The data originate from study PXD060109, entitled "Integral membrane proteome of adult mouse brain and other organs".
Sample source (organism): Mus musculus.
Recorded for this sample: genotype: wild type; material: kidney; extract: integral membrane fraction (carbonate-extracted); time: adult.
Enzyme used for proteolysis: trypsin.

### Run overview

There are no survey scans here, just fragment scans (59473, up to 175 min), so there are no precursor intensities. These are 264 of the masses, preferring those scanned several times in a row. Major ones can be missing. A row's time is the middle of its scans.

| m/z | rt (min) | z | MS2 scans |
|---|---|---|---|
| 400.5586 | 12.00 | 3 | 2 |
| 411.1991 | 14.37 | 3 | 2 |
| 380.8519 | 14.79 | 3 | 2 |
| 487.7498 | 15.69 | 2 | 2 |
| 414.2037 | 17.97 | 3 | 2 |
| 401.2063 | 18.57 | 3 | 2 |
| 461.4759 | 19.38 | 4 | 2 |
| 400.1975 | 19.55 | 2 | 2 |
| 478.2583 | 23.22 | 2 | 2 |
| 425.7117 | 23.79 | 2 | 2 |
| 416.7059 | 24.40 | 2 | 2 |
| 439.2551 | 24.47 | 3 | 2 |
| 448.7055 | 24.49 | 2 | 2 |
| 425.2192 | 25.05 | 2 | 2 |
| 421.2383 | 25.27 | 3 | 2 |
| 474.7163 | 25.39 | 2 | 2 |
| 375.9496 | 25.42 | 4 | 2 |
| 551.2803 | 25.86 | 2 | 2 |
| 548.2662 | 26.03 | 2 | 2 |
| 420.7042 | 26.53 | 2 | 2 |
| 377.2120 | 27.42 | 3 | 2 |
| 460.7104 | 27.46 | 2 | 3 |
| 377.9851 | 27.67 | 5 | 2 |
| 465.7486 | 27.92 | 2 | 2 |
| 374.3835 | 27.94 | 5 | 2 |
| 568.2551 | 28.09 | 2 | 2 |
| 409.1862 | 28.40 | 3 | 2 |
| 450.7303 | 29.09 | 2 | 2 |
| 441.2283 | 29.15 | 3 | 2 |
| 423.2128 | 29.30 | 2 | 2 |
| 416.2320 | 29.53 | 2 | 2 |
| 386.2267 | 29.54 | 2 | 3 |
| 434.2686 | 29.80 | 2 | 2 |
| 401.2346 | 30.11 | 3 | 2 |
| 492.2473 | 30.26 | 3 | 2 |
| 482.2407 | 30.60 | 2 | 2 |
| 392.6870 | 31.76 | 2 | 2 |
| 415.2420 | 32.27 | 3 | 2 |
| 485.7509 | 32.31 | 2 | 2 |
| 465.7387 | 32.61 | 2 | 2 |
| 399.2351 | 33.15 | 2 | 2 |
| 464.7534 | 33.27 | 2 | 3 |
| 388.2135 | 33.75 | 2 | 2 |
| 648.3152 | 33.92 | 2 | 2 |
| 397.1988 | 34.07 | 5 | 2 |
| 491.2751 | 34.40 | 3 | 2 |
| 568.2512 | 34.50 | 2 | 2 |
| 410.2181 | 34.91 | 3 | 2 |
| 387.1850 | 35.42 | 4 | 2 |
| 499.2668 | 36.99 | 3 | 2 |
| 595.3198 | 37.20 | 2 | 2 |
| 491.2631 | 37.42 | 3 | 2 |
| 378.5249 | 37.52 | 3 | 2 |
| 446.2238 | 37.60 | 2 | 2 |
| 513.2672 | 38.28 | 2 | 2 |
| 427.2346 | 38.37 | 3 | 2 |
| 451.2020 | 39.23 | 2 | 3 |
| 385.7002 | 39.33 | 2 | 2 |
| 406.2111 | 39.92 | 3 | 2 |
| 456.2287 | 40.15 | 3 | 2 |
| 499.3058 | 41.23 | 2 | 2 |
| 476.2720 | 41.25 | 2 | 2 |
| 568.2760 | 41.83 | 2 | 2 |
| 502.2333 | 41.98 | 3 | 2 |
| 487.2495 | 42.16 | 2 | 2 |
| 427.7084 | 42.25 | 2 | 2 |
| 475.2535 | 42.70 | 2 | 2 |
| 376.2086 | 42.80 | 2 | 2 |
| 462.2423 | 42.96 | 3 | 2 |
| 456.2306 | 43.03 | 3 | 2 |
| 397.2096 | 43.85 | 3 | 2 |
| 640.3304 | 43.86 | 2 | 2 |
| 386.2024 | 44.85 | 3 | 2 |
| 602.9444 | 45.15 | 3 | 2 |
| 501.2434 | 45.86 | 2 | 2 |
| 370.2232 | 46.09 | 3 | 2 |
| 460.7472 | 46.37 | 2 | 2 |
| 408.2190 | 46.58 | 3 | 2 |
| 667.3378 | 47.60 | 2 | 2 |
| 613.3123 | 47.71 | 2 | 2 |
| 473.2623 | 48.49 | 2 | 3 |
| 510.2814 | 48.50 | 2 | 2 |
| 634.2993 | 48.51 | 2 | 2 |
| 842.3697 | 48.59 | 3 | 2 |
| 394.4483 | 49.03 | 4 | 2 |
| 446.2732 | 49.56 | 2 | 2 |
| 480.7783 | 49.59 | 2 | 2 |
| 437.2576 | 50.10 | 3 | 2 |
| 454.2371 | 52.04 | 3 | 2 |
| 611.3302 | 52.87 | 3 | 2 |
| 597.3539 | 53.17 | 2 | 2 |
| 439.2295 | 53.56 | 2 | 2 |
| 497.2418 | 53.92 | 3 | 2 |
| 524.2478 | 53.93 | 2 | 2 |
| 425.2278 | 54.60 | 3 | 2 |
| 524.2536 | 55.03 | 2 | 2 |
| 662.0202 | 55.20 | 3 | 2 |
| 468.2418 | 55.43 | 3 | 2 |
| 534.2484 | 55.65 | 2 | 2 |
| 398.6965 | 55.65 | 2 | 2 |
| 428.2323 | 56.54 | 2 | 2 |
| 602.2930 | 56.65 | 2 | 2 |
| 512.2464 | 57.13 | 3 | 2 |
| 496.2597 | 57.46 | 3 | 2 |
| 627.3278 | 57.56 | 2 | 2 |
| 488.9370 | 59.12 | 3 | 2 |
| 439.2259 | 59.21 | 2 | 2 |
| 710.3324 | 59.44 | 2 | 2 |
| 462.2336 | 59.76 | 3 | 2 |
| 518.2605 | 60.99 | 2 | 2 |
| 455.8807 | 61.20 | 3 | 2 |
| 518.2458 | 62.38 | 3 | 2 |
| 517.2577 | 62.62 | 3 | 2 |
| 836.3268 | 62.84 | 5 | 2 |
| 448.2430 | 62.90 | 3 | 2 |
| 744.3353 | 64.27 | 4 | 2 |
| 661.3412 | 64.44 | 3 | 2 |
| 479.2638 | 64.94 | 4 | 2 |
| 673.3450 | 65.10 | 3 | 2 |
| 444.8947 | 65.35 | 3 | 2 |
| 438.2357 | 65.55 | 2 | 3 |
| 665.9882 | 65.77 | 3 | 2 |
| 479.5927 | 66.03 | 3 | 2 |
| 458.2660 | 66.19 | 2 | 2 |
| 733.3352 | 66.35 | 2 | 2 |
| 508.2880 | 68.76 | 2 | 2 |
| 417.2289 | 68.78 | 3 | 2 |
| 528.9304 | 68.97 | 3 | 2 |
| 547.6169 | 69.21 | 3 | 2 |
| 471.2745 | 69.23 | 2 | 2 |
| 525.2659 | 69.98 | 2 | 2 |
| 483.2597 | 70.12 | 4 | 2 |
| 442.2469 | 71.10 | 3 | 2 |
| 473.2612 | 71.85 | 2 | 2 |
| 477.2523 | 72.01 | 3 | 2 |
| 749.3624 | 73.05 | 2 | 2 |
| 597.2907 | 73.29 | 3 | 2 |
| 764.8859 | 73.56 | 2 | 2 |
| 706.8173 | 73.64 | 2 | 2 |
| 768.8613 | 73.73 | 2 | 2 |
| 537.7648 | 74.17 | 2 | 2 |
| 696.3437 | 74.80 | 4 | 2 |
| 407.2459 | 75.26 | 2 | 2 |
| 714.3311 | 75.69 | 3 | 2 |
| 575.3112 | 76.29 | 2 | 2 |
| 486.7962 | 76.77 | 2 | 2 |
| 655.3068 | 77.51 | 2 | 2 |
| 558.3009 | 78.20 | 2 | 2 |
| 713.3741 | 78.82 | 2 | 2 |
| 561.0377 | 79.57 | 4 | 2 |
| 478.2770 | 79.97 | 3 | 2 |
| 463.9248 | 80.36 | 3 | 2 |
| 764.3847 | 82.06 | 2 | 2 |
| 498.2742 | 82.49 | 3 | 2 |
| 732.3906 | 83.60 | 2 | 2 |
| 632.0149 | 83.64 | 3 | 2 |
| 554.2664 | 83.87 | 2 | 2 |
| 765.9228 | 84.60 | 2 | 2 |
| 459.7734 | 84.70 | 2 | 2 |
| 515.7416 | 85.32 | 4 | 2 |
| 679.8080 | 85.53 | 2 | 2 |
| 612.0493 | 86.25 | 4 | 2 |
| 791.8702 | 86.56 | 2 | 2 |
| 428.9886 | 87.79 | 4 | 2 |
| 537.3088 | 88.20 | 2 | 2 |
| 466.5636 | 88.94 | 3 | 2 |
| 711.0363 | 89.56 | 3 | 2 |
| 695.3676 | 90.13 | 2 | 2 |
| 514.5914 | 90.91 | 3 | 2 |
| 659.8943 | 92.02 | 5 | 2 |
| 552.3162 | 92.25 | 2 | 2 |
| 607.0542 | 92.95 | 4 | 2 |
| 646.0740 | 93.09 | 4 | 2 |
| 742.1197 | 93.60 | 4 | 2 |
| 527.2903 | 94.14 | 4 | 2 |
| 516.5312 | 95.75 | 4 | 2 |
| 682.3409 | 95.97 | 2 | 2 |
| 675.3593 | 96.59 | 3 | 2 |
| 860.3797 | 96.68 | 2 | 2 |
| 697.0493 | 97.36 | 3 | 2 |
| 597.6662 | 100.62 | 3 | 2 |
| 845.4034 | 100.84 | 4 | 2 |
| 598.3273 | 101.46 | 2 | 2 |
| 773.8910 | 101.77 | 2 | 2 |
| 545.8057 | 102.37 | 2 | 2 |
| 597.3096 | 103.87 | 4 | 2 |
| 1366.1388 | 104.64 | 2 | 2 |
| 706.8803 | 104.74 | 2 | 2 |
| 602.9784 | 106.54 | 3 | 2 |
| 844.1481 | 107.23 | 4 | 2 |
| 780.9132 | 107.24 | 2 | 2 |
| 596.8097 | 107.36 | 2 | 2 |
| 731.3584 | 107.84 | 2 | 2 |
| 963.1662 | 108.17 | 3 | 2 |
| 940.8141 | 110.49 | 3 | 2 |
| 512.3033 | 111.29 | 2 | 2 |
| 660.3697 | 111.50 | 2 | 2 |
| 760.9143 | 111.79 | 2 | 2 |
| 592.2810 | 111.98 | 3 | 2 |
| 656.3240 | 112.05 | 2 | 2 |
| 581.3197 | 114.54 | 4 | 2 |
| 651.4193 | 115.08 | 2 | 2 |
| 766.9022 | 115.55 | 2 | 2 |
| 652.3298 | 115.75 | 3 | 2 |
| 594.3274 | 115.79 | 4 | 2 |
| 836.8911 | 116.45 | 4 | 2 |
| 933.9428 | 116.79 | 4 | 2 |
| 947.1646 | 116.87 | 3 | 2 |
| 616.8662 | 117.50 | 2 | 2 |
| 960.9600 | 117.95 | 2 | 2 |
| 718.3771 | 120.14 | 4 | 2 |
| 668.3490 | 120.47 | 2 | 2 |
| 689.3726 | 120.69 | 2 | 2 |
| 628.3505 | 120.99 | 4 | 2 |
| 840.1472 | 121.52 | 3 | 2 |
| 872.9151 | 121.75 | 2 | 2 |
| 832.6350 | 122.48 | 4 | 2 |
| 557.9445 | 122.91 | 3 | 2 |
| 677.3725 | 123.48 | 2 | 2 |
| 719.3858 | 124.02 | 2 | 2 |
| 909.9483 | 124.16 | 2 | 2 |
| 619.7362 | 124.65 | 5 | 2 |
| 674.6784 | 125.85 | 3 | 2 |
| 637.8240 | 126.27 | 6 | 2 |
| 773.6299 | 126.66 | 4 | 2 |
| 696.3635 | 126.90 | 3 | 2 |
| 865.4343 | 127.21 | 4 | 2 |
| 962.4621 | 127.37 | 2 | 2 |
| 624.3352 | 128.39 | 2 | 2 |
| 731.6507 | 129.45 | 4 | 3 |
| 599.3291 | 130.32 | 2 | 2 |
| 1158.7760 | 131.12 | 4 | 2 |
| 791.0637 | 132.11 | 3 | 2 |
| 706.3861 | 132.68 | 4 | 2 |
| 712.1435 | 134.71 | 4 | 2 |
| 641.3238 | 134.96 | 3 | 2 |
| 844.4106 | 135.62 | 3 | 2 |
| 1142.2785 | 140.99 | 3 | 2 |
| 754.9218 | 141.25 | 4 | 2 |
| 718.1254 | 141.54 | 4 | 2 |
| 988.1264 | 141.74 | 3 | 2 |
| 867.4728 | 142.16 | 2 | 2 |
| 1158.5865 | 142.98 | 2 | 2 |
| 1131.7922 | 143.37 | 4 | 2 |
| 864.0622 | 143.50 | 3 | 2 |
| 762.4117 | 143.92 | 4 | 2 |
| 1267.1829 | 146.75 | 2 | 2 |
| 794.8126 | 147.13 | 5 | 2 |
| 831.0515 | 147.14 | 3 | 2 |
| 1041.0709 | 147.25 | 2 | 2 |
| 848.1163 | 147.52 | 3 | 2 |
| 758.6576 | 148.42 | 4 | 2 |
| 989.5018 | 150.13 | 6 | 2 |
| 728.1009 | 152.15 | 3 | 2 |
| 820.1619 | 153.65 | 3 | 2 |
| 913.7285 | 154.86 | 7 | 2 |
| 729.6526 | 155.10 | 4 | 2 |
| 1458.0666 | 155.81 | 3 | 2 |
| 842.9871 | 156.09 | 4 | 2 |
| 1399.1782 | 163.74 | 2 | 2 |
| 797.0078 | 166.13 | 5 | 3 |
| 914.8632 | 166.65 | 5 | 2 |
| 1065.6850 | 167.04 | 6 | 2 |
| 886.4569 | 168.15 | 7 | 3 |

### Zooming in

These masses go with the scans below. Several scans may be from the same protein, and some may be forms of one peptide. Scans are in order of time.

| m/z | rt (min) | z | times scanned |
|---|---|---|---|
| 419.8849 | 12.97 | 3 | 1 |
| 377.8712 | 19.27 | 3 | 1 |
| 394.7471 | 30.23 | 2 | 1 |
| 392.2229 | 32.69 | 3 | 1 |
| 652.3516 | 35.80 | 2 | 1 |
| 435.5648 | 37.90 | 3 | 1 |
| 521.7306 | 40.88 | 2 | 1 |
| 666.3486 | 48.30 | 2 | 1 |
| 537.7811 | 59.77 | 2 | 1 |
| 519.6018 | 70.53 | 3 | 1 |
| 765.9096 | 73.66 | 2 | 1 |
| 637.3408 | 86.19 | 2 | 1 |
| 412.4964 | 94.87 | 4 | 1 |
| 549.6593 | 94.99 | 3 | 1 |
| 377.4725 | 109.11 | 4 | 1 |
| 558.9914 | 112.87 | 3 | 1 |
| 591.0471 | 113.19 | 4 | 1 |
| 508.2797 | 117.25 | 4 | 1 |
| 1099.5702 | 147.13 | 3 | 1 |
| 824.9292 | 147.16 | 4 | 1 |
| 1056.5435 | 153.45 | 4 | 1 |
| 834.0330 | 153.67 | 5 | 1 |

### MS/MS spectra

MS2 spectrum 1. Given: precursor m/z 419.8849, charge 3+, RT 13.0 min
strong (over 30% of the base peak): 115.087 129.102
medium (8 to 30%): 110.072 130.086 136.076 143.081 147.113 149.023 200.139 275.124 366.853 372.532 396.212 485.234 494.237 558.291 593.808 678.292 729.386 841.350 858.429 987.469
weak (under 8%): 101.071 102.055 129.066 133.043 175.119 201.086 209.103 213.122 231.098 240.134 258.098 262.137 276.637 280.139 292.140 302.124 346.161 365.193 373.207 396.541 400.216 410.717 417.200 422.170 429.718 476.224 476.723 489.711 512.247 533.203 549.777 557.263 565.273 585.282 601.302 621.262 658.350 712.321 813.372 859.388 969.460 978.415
Sequence: AAKEEAERPEK [secure]
Matched peaks: 102.055 (E immonium) | 115.087 (a2+) | 129.102 (y1-H2O+) | 130.086 (y1-NH3+) | 143.081 (b2+) | 147.113 (y1+) | 292.140 (b6-NH3++) | 365.193 (y6++) | 373.207 (y3+) | 400.216 (b4+) | 429.718 (y7++) | 485.234 (y8-H2O++) | 494.237 (y8++) | 512.247 (ERPE internal) | 549.777 (y9-NH3++) | 558.291 (y9++) | 593.808 (y10++) | 658.350 (y5+) | 712.321 (b7-NH3+) | 729.386 (y6+) | 858.429 (y7+) | 969.460 (y8-H2O+) | 987.469 (y8+)

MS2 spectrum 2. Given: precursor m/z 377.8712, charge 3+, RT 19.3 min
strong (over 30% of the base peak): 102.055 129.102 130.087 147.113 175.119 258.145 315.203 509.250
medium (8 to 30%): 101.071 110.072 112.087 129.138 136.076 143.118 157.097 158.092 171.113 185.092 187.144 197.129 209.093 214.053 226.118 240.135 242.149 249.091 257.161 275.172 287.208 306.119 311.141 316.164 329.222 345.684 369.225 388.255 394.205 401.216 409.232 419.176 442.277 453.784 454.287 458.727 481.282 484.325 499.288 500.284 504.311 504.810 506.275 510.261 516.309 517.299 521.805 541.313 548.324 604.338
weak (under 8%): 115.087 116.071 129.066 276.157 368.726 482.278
Sequence: NKPTSSELQK [secure]
Matched peaks: 101.071 (Q immonium) | 102.055 (E immonium) | 129.102 (y1-H2O+) | 130.087 (y1-NH3+) | 147.113 (y1+) | 226.118 (b2-NH3+) | 257.161 (y2-H2O+) | 258.145 (y2-NH3+) | 275.172 (y2+) | 388.255 (y3+) | 499.288 (y4-H2O+) | 517.299 (y4+)

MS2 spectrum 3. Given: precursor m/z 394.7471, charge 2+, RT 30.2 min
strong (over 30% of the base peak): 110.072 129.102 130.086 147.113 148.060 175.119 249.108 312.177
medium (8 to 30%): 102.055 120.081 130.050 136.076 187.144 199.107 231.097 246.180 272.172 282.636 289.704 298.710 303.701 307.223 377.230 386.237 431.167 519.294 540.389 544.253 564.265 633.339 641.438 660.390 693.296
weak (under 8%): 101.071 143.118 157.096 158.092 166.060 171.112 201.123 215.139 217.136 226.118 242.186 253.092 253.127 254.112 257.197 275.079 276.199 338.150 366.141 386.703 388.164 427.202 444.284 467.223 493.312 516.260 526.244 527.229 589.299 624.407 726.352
Sequence: KKLGLTE [secure]
Matched peaks: 102.055 (E immonium) | 130.050 (y1-H2O+) | 148.060 (y1+) | 231.097 (y2-H2O+) | 249.108 (y2+) | 257.197 (b2+) | 386.237 (parent-NH3++) | 540.389 (b5+) | 624.407 (b6-NH3+) | 641.438 (b6+) | 660.390 (y6+)

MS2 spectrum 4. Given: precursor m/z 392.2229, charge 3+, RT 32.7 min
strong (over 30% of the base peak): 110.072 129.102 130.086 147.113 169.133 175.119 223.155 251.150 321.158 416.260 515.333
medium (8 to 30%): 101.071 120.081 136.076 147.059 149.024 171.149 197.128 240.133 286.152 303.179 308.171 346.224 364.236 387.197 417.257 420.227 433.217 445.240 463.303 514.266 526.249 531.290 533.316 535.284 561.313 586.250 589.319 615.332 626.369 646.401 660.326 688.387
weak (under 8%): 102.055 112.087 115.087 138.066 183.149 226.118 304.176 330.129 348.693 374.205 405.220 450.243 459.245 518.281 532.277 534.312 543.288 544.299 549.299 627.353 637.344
Sequence: KGSTASQVLQR [secure]
Matched peaks: 101.071 (Q immonium) | 112.087 (R-NH3 immonium) | 175.119 (y1+) | 286.152 (y2-NH3+) | 303.179 (y2+) | 374.205 (b4+) | 416.260 (y3+) | 445.240 (b5+) | 514.266 (b6-H2O+) | 515.333 (y4+) | 532.277 (b6+) | 626.369 (y5-NH3+) | 660.326 (b7+)

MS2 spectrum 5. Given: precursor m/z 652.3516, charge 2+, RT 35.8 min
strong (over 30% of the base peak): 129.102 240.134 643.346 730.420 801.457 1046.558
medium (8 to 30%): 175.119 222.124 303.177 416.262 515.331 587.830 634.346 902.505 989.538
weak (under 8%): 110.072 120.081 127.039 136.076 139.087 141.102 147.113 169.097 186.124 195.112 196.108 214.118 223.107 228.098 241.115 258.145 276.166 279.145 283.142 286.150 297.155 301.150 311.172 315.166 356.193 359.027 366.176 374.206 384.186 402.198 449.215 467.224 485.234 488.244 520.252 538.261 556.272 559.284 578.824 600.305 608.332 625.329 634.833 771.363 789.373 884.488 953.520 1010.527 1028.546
Relative to scan 4, this peptide measures about 129.04 Da heavier. Shared peaks include scan 4's y1+, y2+, y3+ and y4+. Moved by the same mass: that scan's b7+ to 789.373 (b8+ here).
Sequence: EKGSTASQVLQR [secure]
Matched peaks: 175.119 (y1+) | 186.124 (KG internal) | 240.134 (b2-H2O+) | 241.115 (b2-NH3+) | 258.145 (b2+) | 286.150 (y2-NH3+) | 297.155 (b3-H2O+) | 303.177 (y2+) | 315.166 (b3+) | 374.206 (a4+) | 384.186 (b4-H2O+) | 402.198 (b4+) | 416.262 (y3+) | 485.234 (b5-H2O+) | 515.331 (y4+) | 556.272 (b6-H2O+) | 578.824 (y11-H2O++) | 587.830 (y11++) | 643.346 (parent-H2O++) | 730.420 (y6+) | 771.363 (b8-H2O+) | 789.373 (b8+) | 801.457 (y7+) | 884.488 (y8-H2O+) | 902.505 (y8+) | 989.538 (y9+) | 1028.546 (y10-H2O+) | 1046.558 (y10+)

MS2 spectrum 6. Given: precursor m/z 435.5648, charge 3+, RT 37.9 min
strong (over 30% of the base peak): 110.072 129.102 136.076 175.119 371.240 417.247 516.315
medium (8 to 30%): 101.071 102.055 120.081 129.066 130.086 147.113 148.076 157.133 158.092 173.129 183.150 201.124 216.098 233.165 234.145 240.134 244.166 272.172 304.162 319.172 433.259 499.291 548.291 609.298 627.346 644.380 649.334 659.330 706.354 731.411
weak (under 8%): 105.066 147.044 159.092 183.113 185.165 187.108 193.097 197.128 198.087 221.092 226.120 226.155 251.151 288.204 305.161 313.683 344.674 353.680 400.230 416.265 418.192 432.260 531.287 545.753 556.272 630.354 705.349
Compared with scan 5, this peptide measures about 0.98 Da heavier. The peaks in common include scan 5's y1+. Moved by the same mass: that scan's y2+ to 304.162, y3+ to 417.247, y4+ to 516.315, y6+ to 731.411.
Sequence: EKGSTASQVLQ(+0.98)R [secure]
Matched peaks: 101.071 (Q immonium) | 102.055 (a1+) | 158.092 (y1-NH3+) | 175.119 (y1+) | 240.134 (b2-H2O+) | 304.162 (y2+) | 417.247 (y3+) | 499.291 (y4-NH3+) | 516.315 (y4+) | 556.272 (b6-H2O+) | 627.346 (y5-NH3+) | 644.380 (y5+) | 731.411 (y6+)

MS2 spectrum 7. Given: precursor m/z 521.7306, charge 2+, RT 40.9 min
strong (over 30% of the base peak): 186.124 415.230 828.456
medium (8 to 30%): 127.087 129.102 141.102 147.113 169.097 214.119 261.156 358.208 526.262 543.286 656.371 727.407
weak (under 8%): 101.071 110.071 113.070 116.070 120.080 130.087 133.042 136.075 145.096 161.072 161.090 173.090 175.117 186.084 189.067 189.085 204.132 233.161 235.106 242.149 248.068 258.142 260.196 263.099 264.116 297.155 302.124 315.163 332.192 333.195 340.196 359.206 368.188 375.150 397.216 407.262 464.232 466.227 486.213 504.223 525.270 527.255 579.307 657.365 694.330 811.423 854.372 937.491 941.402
Sequence: TSC(+57.02)DLSTMK [probable]
Matched peaks: 129.102 (y1-H2O+) | 130.087 (y1-NH3+) | 133.042 (C(cam) immonium) | 147.113 (y1+) | 161.090 (a2+) | 189.085 (b2+) | 466.227 (y4+) | 579.307 (y5+) | 694.330 (y6+) | 854.372 (y7+) | 941.402 (y8+)

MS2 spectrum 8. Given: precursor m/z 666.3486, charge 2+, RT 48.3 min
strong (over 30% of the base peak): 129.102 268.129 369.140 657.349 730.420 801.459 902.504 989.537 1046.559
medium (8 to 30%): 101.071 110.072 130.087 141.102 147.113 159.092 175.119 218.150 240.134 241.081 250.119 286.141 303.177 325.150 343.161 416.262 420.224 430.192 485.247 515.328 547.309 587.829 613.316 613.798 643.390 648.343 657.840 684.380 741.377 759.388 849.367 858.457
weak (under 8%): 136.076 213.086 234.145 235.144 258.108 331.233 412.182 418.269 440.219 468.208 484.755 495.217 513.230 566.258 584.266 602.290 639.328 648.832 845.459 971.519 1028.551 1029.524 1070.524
Against scan 5, this peptide measures about 27.99 Da heavier. The peaks in common include scan 5's y3+, y4+, y6+, y7+, y8+, y9+, y10+ and y11++. Moved by the same mass: scan 5's b2+ to 286.141, b3+ to 343.161, b4+ to 430.192.
Sequence: (+27.99)-EKGSTASQVLQR [probable]
Matched peaks: 101.071 (Q immonium) | 175.119 (y1+) | 268.129 (b2-H2O+) | 286.141 (b2+) | 303.177 (y2+) | 325.150 (b3-H2O+) | 343.161 (b3+) | 412.182 (b4-H2O+) | 416.262 (y3+) | 430.192 (b4+) | 513.230 (b5-H2O+) | 515.328 (y4+) | 584.266 (b6-H2O+) | 587.829 (y11++) | 643.390 (y5+) | 657.349 (parent-H2O++) | 657.840 (parent-NH3++) | 730.420 (y6+) | 801.459 (y7+) | 902.504 (y8+) | 971.519 (y9-H2O+) | 989.537 (y9+) | 1028.551 (y10-H2O+) | 1029.524 (b10+) | 1046.559 (y10+)

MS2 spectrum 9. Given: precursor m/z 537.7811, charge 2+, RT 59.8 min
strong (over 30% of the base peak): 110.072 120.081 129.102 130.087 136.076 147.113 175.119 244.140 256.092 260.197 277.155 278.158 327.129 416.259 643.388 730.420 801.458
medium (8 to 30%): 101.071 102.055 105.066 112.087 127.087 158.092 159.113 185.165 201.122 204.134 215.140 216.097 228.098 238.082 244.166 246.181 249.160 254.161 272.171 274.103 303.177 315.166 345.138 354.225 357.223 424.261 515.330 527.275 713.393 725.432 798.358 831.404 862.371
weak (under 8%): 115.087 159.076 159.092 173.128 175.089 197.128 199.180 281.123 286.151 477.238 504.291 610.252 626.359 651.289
Compared with scan 8, the neutral mass is about 257.13 Da lighter. Recurring here: that scan's y1+, y2+, y3+, y4+, y5+, y6+ and y7+.
Sequence: (+27.99)-GSTASQVLQR [probable]
Matched peaks: 101.071 (Q immonium) | 112.087 (R-NH3 immonium) | 158.092 (y1-NH3+) | 175.119 (y1+) | 256.092 (b3-H2O+) | 274.103 (b3+) | 286.151 (y2-NH3+) | 303.177 (y2+) | 315.166 (SQV internal) | 327.129 (b4-H2O+) | 345.138 (b4+) | 416.259 (y3+) | 515.330 (y4+) | 626.359 (y5-NH3+) | 643.388 (y5+) | 713.393 (y6-NH3+) | 730.420 (y6+) | 801.458 (y7+)

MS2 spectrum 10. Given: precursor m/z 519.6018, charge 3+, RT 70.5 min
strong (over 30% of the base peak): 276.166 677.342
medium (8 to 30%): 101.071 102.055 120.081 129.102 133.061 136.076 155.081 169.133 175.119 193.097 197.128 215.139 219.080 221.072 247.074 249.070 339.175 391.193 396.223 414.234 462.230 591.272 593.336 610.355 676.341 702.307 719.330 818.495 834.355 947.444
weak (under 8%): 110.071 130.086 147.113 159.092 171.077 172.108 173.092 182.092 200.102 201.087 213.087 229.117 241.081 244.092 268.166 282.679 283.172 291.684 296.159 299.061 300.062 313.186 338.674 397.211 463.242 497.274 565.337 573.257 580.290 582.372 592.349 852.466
Sequence: unknown

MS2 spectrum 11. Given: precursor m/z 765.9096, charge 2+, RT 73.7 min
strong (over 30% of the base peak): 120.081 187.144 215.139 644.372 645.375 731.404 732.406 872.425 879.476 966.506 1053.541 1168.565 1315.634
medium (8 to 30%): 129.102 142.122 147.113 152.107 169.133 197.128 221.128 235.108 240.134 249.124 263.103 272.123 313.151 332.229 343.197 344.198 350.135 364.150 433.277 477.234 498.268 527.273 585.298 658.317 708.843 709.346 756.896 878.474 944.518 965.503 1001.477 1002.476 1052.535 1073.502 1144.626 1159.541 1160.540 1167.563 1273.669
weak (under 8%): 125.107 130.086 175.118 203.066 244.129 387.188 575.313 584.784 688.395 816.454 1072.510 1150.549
Sequence: EKESLQQLAEVTR [probable]
Matched peaks: 175.118 (y1+) | 240.134 (b2-H2O+) | 387.188 (b3+) | 575.313 (y5+) | 688.395 (y6+) | 756.896 (parent-H2O++) | 816.454 (y7+) | 944.518 (y8+) | 1144.626 (y10+) | 1273.669 (y11+)
Probably co-isolated: LTFDSSFSPNTGKK (2+), giving 147.113 (y1+) | 215.139 (b2+) | 332.229 (y3+) | 433.277 (y4+) | 477.234 (b4+) | 644.372 (y6+) | 731.404 (y7+) | 878.474 (y8+) | 965.503 (y9+) | 1052.535 (y10+) | 1167.563 (y11+)

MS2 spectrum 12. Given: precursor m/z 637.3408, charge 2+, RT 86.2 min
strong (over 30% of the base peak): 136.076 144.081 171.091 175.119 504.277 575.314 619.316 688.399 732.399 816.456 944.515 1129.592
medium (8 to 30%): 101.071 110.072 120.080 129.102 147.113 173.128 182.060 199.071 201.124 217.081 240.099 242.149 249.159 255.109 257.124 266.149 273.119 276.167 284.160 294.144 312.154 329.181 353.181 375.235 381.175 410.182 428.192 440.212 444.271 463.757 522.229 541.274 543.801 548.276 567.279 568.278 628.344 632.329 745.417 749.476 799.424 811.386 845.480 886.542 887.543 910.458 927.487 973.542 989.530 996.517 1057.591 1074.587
Against scan 11, this peptide measures about 257.14 Da lighter. Recurring here: that scan's y1+, y5+, y6+, y7+ and y8+.
Sequence: ESLQQLAEVTR [secure]
Matched peaks: 101.071 (Q immonium) | 175.119 (y1+) | 199.071 (b2-H2O+) | 217.081 (b2+) | 276.167 (y2+) | 312.154 (b3-H2O+) | 329.181 (SLQ internal) | 375.235 (y3+) | 440.212 (b4-H2O+) | 463.757 (y8-H2O++) | 504.277 (y4+) | 568.278 (b5-H2O+) | 575.314 (y5+) | 688.399 (y6+) | 799.424 (y7-NH3+) | 816.456 (y7+) | 927.487 (y8-NH3+) | 944.515 (y8+) | 1057.591 (y9+)

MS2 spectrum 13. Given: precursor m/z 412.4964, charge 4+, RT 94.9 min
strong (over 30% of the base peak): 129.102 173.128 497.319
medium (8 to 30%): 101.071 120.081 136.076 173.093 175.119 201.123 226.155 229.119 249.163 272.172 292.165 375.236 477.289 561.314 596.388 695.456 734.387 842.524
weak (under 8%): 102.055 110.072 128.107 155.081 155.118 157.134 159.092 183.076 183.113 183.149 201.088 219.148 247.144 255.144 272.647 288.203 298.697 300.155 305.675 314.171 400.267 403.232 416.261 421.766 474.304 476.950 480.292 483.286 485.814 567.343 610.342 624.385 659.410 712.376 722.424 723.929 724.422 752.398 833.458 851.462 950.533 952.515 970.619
Sequence: TVEALYKFVVPKPR [secure]
Matched peaks: 102.055 (E immonium) | 120.081 (F immonium) | 136.076 (Y immonium) | 173.093 (EA-CO internal) | 173.128 (a2+) | 175.119 (y1+) | 183.076 (EA-H2O internal) | 183.113 (b2-H2O+) | 201.088 (EA internal) | 201.123 (b2+) | 219.148 (FV-CO internal) | 226.155 (PK internal) | 229.119 (VE internal) | 247.144 (FV internal) | 249.163 (y4++) | 255.144 (y2-NH3+) | 272.172 (y2+) | 292.165 (YK internal) | 298.697 (y5++) | 300.155 (VEA internal) | 314.171 (EAL internal) | 400.267 (y3+) | 416.261 (y10+++) | 421.766 (y7++) | 474.304 (KFVV internal) | 480.292 (y4-NH3+) | 485.814 (y8++) | 497.319 (y4+) | 567.343 (y9++) | 596.388 (y5+) | 659.410 (y11++) | 695.456 (y6+) | 723.929 (y12++) | 842.524 (y7+) | 952.515 (b8+) | 970.619 (y8+)

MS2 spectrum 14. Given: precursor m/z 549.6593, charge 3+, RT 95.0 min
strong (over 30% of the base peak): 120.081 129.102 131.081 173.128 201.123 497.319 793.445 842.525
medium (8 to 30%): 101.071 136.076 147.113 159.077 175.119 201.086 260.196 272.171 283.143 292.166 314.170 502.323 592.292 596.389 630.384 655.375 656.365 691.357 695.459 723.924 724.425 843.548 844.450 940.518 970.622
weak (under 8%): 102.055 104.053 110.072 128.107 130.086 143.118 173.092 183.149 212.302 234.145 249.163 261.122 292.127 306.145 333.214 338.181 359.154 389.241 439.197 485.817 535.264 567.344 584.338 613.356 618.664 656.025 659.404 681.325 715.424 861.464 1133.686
Same neutral mass as scan 13, at another charge and at about the same time. Shared peaks include scan 13's y5+, y6+, y7+, y8+, y8++, y9++, y11++ and y12++.
Sequence: TVEALYKFVVPKPR [secure]
Matched peaks: 102.055 (E immonium) | 120.081 (F immonium) | 136.076 (Y immonium) | 173.092 (EA-CO internal) | 173.128 (a2+) | 175.119 (y1+) | 201.086 (EA internal) | 201.123 (b2+) | 249.163 (y4++) | 272.171 (y2+) | 292.166 (YK internal) | 314.170 (EAL internal) | 485.817 (y8++) | 497.319 (y4+) | 567.344 (y9++) | 596.389 (y5+) | 659.404 (y11++) | 695.459 (y6+) | 715.424 (y12-NH3++) | 723.924 (y12++) | 724.425 (y12++ isotope) | 842.525 (y7+) | 970.622 (y8+) | 1133.686 (y9+)
Probably co-isolated: KADIGVAMGIVGSDVSK (3+), giving 147.113 (y1+) | 234.145 (y2+) | 333.214 (y3+) | 584.338 (b6+) | 592.292 (y6+) | 655.375 (b7+) | 691.357 (y7+) | 861.464 (y9+)

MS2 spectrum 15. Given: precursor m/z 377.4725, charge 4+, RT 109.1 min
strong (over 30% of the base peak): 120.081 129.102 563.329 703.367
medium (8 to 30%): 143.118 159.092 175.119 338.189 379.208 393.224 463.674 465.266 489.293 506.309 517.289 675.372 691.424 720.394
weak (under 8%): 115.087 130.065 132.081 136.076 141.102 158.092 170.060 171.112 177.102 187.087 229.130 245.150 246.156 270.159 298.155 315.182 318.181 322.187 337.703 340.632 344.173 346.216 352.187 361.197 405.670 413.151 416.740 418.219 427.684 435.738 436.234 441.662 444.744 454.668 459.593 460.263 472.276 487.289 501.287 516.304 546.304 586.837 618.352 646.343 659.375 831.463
Sequence: LGFRGVWKGLFAR [secure]
Matched peaks: 120.081 (F immonium) | 143.118 (a2+) | 158.092 (y1-NH3+) | 159.092 (W immonium) | 171.112 (b2+) | 175.119 (y1+) | 229.130 (y2-NH3+) | 246.156 (y2+) | 315.182 (WK internal) | 318.181 (b3+) | 337.703 (y6-NH3++) | 346.216 (y6++) | 361.197 (GFR internal) | 393.224 (y3+) | 418.219 (GFRG internal) | 460.263 (FRGV internal) | 465.266 (y12+++) | 501.287 (b9++) | 506.309 (y4+) | 546.304 (y5-NH3+) | 563.329 (y5+) | 586.837 (y10-NH3++) | 691.424 (y6+)

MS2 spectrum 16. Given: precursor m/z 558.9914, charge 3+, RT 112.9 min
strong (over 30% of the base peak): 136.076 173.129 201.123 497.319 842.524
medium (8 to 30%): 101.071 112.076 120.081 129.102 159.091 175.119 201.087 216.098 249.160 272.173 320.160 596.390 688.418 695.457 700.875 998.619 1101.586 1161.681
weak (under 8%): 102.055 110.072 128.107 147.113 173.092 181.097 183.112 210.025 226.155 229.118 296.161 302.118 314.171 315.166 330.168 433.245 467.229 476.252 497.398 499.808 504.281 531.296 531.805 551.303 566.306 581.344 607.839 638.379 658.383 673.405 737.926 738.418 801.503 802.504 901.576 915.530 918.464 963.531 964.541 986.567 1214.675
Relative to scan 13, this peptide measures about 28.00 Da heavier. The peaks in common include that scan's b2+, y1+, y2+, y4+, y4++, y5+, y6+ and y7+. Shifted by that mass, divided by the ion's charge: that scan's y8+ to 998.619, y8++ to 499.808, y9++ to 581.344, y11++ to 673.405, y12++ to 737.926.
Sequence: TVEALYK(+27.99)FVVPKPR [probable]
Matched peaks: 102.055 (E immonium) | 120.081 (F immonium) | 136.076 (Y immonium) | 173.092 (EA-CO internal) | 173.129 (a2+) | 175.119 (y1+) | 183.112 (b2-H2O+) | 201.087 (EA internal) | 201.123 (b2+) | 226.155 (PK internal) | 229.118 (VE internal) | 249.160 (y4++) | 272.173 (y2+) | 296.161 (EAL-H2O internal) | 314.171 (EAL internal) | 320.160 (YK(+27.99) internal) | 330.168 (b3+) | 433.245 (LYK(+27.99) internal) | 467.229 (YK(+27.99)F internal) | 497.319 (y4+) | 499.808 (y8++) | 504.281 (ALYK(+27.99) internal) | 581.344 (y9++) | 596.390 (y5+) | 673.405 (y11++) | 695.457 (y6+) | 737.926 (y12++) | 842.524 (y7+) | 998.619 (y8+) | 1161.681 (y9+)

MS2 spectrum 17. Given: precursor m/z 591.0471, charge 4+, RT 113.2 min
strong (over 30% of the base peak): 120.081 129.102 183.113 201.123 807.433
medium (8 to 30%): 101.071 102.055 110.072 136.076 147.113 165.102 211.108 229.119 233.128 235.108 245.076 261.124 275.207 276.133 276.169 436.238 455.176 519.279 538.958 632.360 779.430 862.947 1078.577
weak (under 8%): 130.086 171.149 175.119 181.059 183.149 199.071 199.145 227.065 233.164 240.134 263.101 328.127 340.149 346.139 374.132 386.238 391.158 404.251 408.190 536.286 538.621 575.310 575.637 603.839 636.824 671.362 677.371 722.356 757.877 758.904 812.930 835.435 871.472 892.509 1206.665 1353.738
Sequence: EVEDFQPYFKGEIFLDEKK [secure]
Matched peaks: 101.071 (Q immonium) | 102.055 (a1+) | 120.081 (F immonium) | 129.102 (y1-H2O+) | 130.086 (y1-NH3+) | 136.076 (Y immonium) | 147.113 (y1+) | 201.123 (a2+) | 211.108 (b2-H2O+) | 227.065 (ED-H2O internal) | 229.119 (b2+) | 233.128 (PY-CO internal) | 235.108 (DF-CO internal) | 245.076 (ED internal) | 261.124 (PY internal) | 263.101 (DF internal) | 275.207 (y2+) | 276.133 (FQ internal) | 276.169 (FK internal) | 340.149 (b3-H2O+) | 386.238 (y3-H2O+) | 391.158 (DFQ internal) | 404.251 (y3+) | 408.190 (PYF internal) | 455.176 (b4-H2O+) | 519.279 (y4+) | 536.286 (PYFK internal) | 538.621 (y13+++) | 538.958 (y13+++ isotope) | 603.839 (y10++) | 632.360 (y5+) | 677.371 (y11++) | 758.904 (y12++) | 779.430 (y6+) | 807.433 (y13++) | 862.947 (y14-NH3++) | 871.472 (y14++) | 892.509 (y7+) | 1078.577 (y9+) | 1206.665 (y10+) | 1353.738 (y11+)

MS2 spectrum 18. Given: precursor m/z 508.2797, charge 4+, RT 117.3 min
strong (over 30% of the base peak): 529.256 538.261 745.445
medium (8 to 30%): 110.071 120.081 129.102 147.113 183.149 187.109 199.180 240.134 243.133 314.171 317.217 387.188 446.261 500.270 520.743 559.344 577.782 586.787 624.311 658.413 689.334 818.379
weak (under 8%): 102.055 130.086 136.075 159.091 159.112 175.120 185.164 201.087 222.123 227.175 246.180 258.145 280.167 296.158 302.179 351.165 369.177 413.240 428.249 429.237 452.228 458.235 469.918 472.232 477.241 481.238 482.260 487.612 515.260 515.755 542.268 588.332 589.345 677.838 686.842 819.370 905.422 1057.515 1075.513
Sequence: EKEFGDRVNPLSVLEAVK [secure]
Matched peaks: 102.055 (a1+) | 120.081 (F immonium) | 129.102 (y1-H2O+) | 130.086 (y1-NH3+) | 147.113 (y1+) | 159.112 (y3++) | 187.109 (SV internal) | 201.087 (EA internal) | 240.134 (b2-H2O+) | 243.133 (LE internal) | 246.180 (y2+) | 258.145 (b2+) | 296.158 (LEA-H2O internal) | 314.171 (LEA internal) | 317.217 (y3+) | 369.177 (b3-H2O+) | 387.188 (b3+) | 413.240 (VLEA internal) | 428.249 (y4-H2O+) | 429.237 (y4-NH3+) | 446.261 (y4+) | 458.235 (b12+++) | 472.232 (b8-H2O++) | 481.238 (b8++) | 529.256 (b9-H2O++) | 538.261 (b9++) | 559.344 (y5+) | 577.782 (b10-H2O++) | 586.787 (b10++) | 658.413 (y6+) | 677.838 (b12-H2O++) | 686.842 (b12++) | 745.445 (y7+) | 1057.515 (b9-H2O+) | 1075.513 (b9+)

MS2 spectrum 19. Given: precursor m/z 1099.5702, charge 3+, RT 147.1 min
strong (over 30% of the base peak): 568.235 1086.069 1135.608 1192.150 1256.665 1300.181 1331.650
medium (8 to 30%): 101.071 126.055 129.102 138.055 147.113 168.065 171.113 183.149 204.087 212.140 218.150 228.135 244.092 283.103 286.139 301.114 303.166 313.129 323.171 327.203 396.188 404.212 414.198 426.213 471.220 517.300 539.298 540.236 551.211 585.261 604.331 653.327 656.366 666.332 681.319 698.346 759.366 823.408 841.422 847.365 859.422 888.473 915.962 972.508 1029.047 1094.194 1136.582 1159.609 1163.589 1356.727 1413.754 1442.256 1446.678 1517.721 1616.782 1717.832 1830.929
Sequence: LGDQGNLSELVNLILTVADGDRDGQVSLGEAK [secure]
Matched peaks: 101.071 (Q immonium) | 129.102 (y1-H2O+) | 147.113 (y1+) | 171.113 (b2+) | 218.150 (y2+) | 228.135 (NL internal) | 244.092 (DQ internal) | 286.139 (b3+) | 301.114 (GDQ internal) | 327.203 (LVN internal) | 396.188 (b4-H2O+) | 404.212 (y4+) | 414.198 (b4+) | 471.220 (b5+) | 517.300 (y5+) | 568.235 (b6-NH3+) | 585.261 (b6+) | 604.331 (y6+) | 666.332 (y13++) | 681.319 (b7-NH3+) | 698.346 (b7+) | 759.366 (y15++) | 859.422 (y17++) | 888.473 (y9+) | 915.962 (y18++) | 972.508 (y19++) | 1029.047 (y20++) | 1086.069 (y21++) | 1135.608 (y22++) | 1159.609 (y11+) | 1192.150 (y23++) | 1256.665 (y24++) | 1300.181 (y25++) | 1331.650 (y13+) | 1356.727 (y26++) | 1413.754 (y27++) | 1442.256 (y28++) | 1446.678 (y14+) | 1517.721 (y15+) | 1616.782 (y16+) | 1717.832 (y17+) | 1830.929 (y18+)

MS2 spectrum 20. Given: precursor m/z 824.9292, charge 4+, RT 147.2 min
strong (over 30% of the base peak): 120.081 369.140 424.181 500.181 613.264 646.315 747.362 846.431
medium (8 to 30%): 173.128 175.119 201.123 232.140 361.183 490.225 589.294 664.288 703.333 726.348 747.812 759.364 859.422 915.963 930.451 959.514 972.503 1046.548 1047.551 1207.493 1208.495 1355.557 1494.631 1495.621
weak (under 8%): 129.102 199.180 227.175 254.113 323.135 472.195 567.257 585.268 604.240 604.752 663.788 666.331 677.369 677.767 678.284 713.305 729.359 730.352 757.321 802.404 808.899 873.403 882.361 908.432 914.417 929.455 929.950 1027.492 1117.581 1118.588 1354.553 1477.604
Same neutral mass as scan 19, at another charge and at about the same time. Recurring here: scan 19's b6+, y13++, y15++, y17++, y18++ and y19++.
Sequence: LGDQGNLSELVNLILTVADGDRDGQVSLGEAK [probable]
Matched peaks: 129.102 (y1-H2O+) | 201.123 (y2-NH3+) | 567.257 (b6-H2O+) | 585.268 (b6+) | 666.331 (y13++) | 759.364 (y15++) | 808.899 (y16++) | 859.422 (y17++) | 914.417 (b9+) | 915.963 (y18++) | 972.503 (y19++) | 1027.492 (b10+)

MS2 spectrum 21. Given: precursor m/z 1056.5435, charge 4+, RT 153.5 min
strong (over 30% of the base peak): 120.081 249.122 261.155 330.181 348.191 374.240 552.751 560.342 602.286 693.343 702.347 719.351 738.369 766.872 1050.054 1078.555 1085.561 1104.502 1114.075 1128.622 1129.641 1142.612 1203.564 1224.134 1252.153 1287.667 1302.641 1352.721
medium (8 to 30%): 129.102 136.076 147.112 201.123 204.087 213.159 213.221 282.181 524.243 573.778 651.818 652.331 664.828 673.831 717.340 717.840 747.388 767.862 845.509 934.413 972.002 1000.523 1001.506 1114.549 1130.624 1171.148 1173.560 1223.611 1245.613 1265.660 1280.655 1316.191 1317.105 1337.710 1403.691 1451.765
Sequence: SEC(+57.02)TK(+57.02)AEQLVVTFVAGYIAGVFC(+57.02)AIVSHPADSVVSVLNK [outside chance]; or SE(+57.02)C(+57.02)TKAEQLVVTFVAGYIAGVFC(+57.02)AIVSHPADSVVSVLNK [outside chance]; or SEC(+57.02)TKAE(+57.02)QLVVTFVAGYIAGVFC(+57.02)AIVSHPADSVVSVLNK [outside chance]
Matched peaks for the first candidate: 120.081 (F immonium) | 129.102 (y1-H2O+) | 136.076 (Y immonium) | 147.112 (y1+) | 201.123 (VT internal) | 213.159 (LV internal) | 249.122 (TF internal) | 261.155 (y2+) | 330.181 (VTF-H2O internal) | 348.191 (VTF internal) | 374.240 (y3+) | 552.751 (b9++) | 560.342 (y5+) | 602.286 (b10++) | 651.818 (b11++) | 693.343 (b12-H2O++) | 702.347 (b12++) | 766.872 (b13-H2O++) | 845.509 (y8+) | 972.002 (y18++) | 1050.054 (y20++) | 1085.561 (y21++) | 1104.502 (b9+) | 1128.622 (y11+) | 1203.564 (b10+) | 1252.153 (y24++) | 1265.660 (y12+) | 1287.667 (y25++) | 1302.641 (b11+) | 1352.721 (y13+) | 1403.691 (b12+) | 1451.765 (y14+)

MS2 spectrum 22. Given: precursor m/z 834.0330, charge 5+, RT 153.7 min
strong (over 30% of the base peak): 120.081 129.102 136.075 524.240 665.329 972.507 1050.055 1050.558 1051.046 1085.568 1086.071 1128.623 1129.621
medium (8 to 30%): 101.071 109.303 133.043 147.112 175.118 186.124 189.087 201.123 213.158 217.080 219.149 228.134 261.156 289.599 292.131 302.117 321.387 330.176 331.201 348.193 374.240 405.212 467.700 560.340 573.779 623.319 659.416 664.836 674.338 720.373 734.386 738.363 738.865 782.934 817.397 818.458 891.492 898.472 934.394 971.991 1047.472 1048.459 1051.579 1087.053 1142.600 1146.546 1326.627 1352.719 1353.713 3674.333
Sequence: SEC(+57.02)TKAEQLVVTFVAGYIAGVFC(+57.02)AIVSHPADSVVSVLNK [probable]
Matched peaks: 101.071 (Q immonium) | 120.081 (F immonium) | 129.102 (y1-H2O+) | 133.043 (C(cam) immonium) | 136.075 (Y immonium) | 147.112 (y1+) | 189.087 (a2+) | 201.123 (VT internal) | 213.158 (LV internal) | 217.080 (b2+) | 228.134 (LN internal) | 261.156 (y2+) | 292.131 (AGY internal) | 348.193 (VTF internal) | 374.240 (y3+) | 405.212 (AGYI internal) | 467.700 (b8++) | 524.240 (b9++) | 560.340 (y5+) | 573.779 (b10++) | 623.319 (b11++) | 659.416 (y6+) | 664.836 (b12-H2O++) | 665.329 (b12-NH3++) | 738.363 (b13-H2O++) | 738.865 (b13-NH3++) | 782.934 (y15++) | 818.458 (y16++) | 898.472 (y17++) | 934.394 (b8+) | 971.991 (y18++) | 1047.472 (b9+) | 1050.055 (y20++) | 1050.558 (y20++ isotope) | 1085.568 (y21++) | 1086.071 (y21++ isotope) | 1128.623 (y11+) | 1129.621 (y11+ isotope) | 1146.546 (b10+) | 1352.719 (y13+) | 1353.713 (y13+ isotope)

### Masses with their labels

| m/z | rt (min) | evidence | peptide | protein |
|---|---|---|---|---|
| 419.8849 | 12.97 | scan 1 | AAKEEAERPEK | Prkcsh |
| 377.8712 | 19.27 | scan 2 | NKPTSSELQK | Pam |
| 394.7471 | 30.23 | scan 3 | KKLGLTE | Slc25a3 (or a close relative) |
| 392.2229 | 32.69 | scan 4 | KGSTASQVLQR | Slc25a3 |
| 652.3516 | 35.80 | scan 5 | EKGSTASQVLQR | Slc25a3 |
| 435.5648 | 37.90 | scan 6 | EKGSTASQVLQ(+0.98)R | Slc25a3 |
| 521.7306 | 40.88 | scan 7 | TSC(+57.02)DLSTMK | Dipk1a |
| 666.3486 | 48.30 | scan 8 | (+27.99)-EKGSTASQVLQR | Slc25a3 |
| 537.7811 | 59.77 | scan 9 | (+27.99)-GSTASQVLQR | Slc25a3 |
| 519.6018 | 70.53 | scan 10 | unknown | - |
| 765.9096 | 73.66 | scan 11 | EKESLQQLAEVTR | Prkcsh |
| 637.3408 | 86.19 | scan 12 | ESLQQLAEVTR | Prkcsh |
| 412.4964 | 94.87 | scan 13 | TVEALYKFVVPKPR | Slc25a3 |
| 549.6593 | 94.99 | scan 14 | TVEALYKFVVPKPR | Slc25a3 |
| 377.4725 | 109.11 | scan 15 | LGFRGVWKGLFAR | Slc25a3 |
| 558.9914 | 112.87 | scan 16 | TVEALYK(+27.99)FVVPKPR | Slc25a3 |
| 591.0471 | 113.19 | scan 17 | EVEDFQPYFKGEIFLDEKK | Prxl2a |
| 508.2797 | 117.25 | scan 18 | EKEFGDRVNPLSVLEAVK | Prxl2a |
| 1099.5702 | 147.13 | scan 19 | LGDQGNLSELVNLILTVADGDRDGQVSLGEAK | Dipk1a |
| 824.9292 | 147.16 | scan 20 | LGDQGNLSELVNLILTVADGDRDGQVSLGEAK | Dipk1a |
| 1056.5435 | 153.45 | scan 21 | SEC(+57.02)TK(+57.02)AEQLVVTFVAGYIAGVFC(+57.02)AIVSHPADSVVSVLNK (only a guess) | Slc25a3, if the peptide is right |
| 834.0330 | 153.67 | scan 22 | SEC(+57.02)TKAEQLVVTFVAGYIAGVFC(+57.02)AIVSHPADSVVSVLNK | Slc25a3 |

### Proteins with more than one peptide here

- Scans 1, 11 and 12: 3 peptides of Glucosidase 2 subunit beta (Prkcsh, O08795). These scans cover residues 123-135 and 178-188 of its 521 residues.
- Scans 3, 4, 5, 6, 8, 9, 13, 14, 15, 16 and 22: 7 peptides of Solute carrier family 25 member 3 (Slc25a3, Q8VEM8). These scans cover residues 236-313 and 351-357 of its 357 residues. 1 of the peptides could also come from a close relative. Scan 21 may belong here too.
- Scans 7, 19 and 20: 2 peptides of Divergent protein kinase domain 1A (Dipk1a, Q9D6I7). These scans cover residues 161-192 and 345-353 of its 428 residues.
- Scans 17 and 18: 2 peptides of Peroxiredoxin-like 2A (Prxl2a, Q9CYH2). These scans cover residues 109-127 and 189-206 of its 218 residues.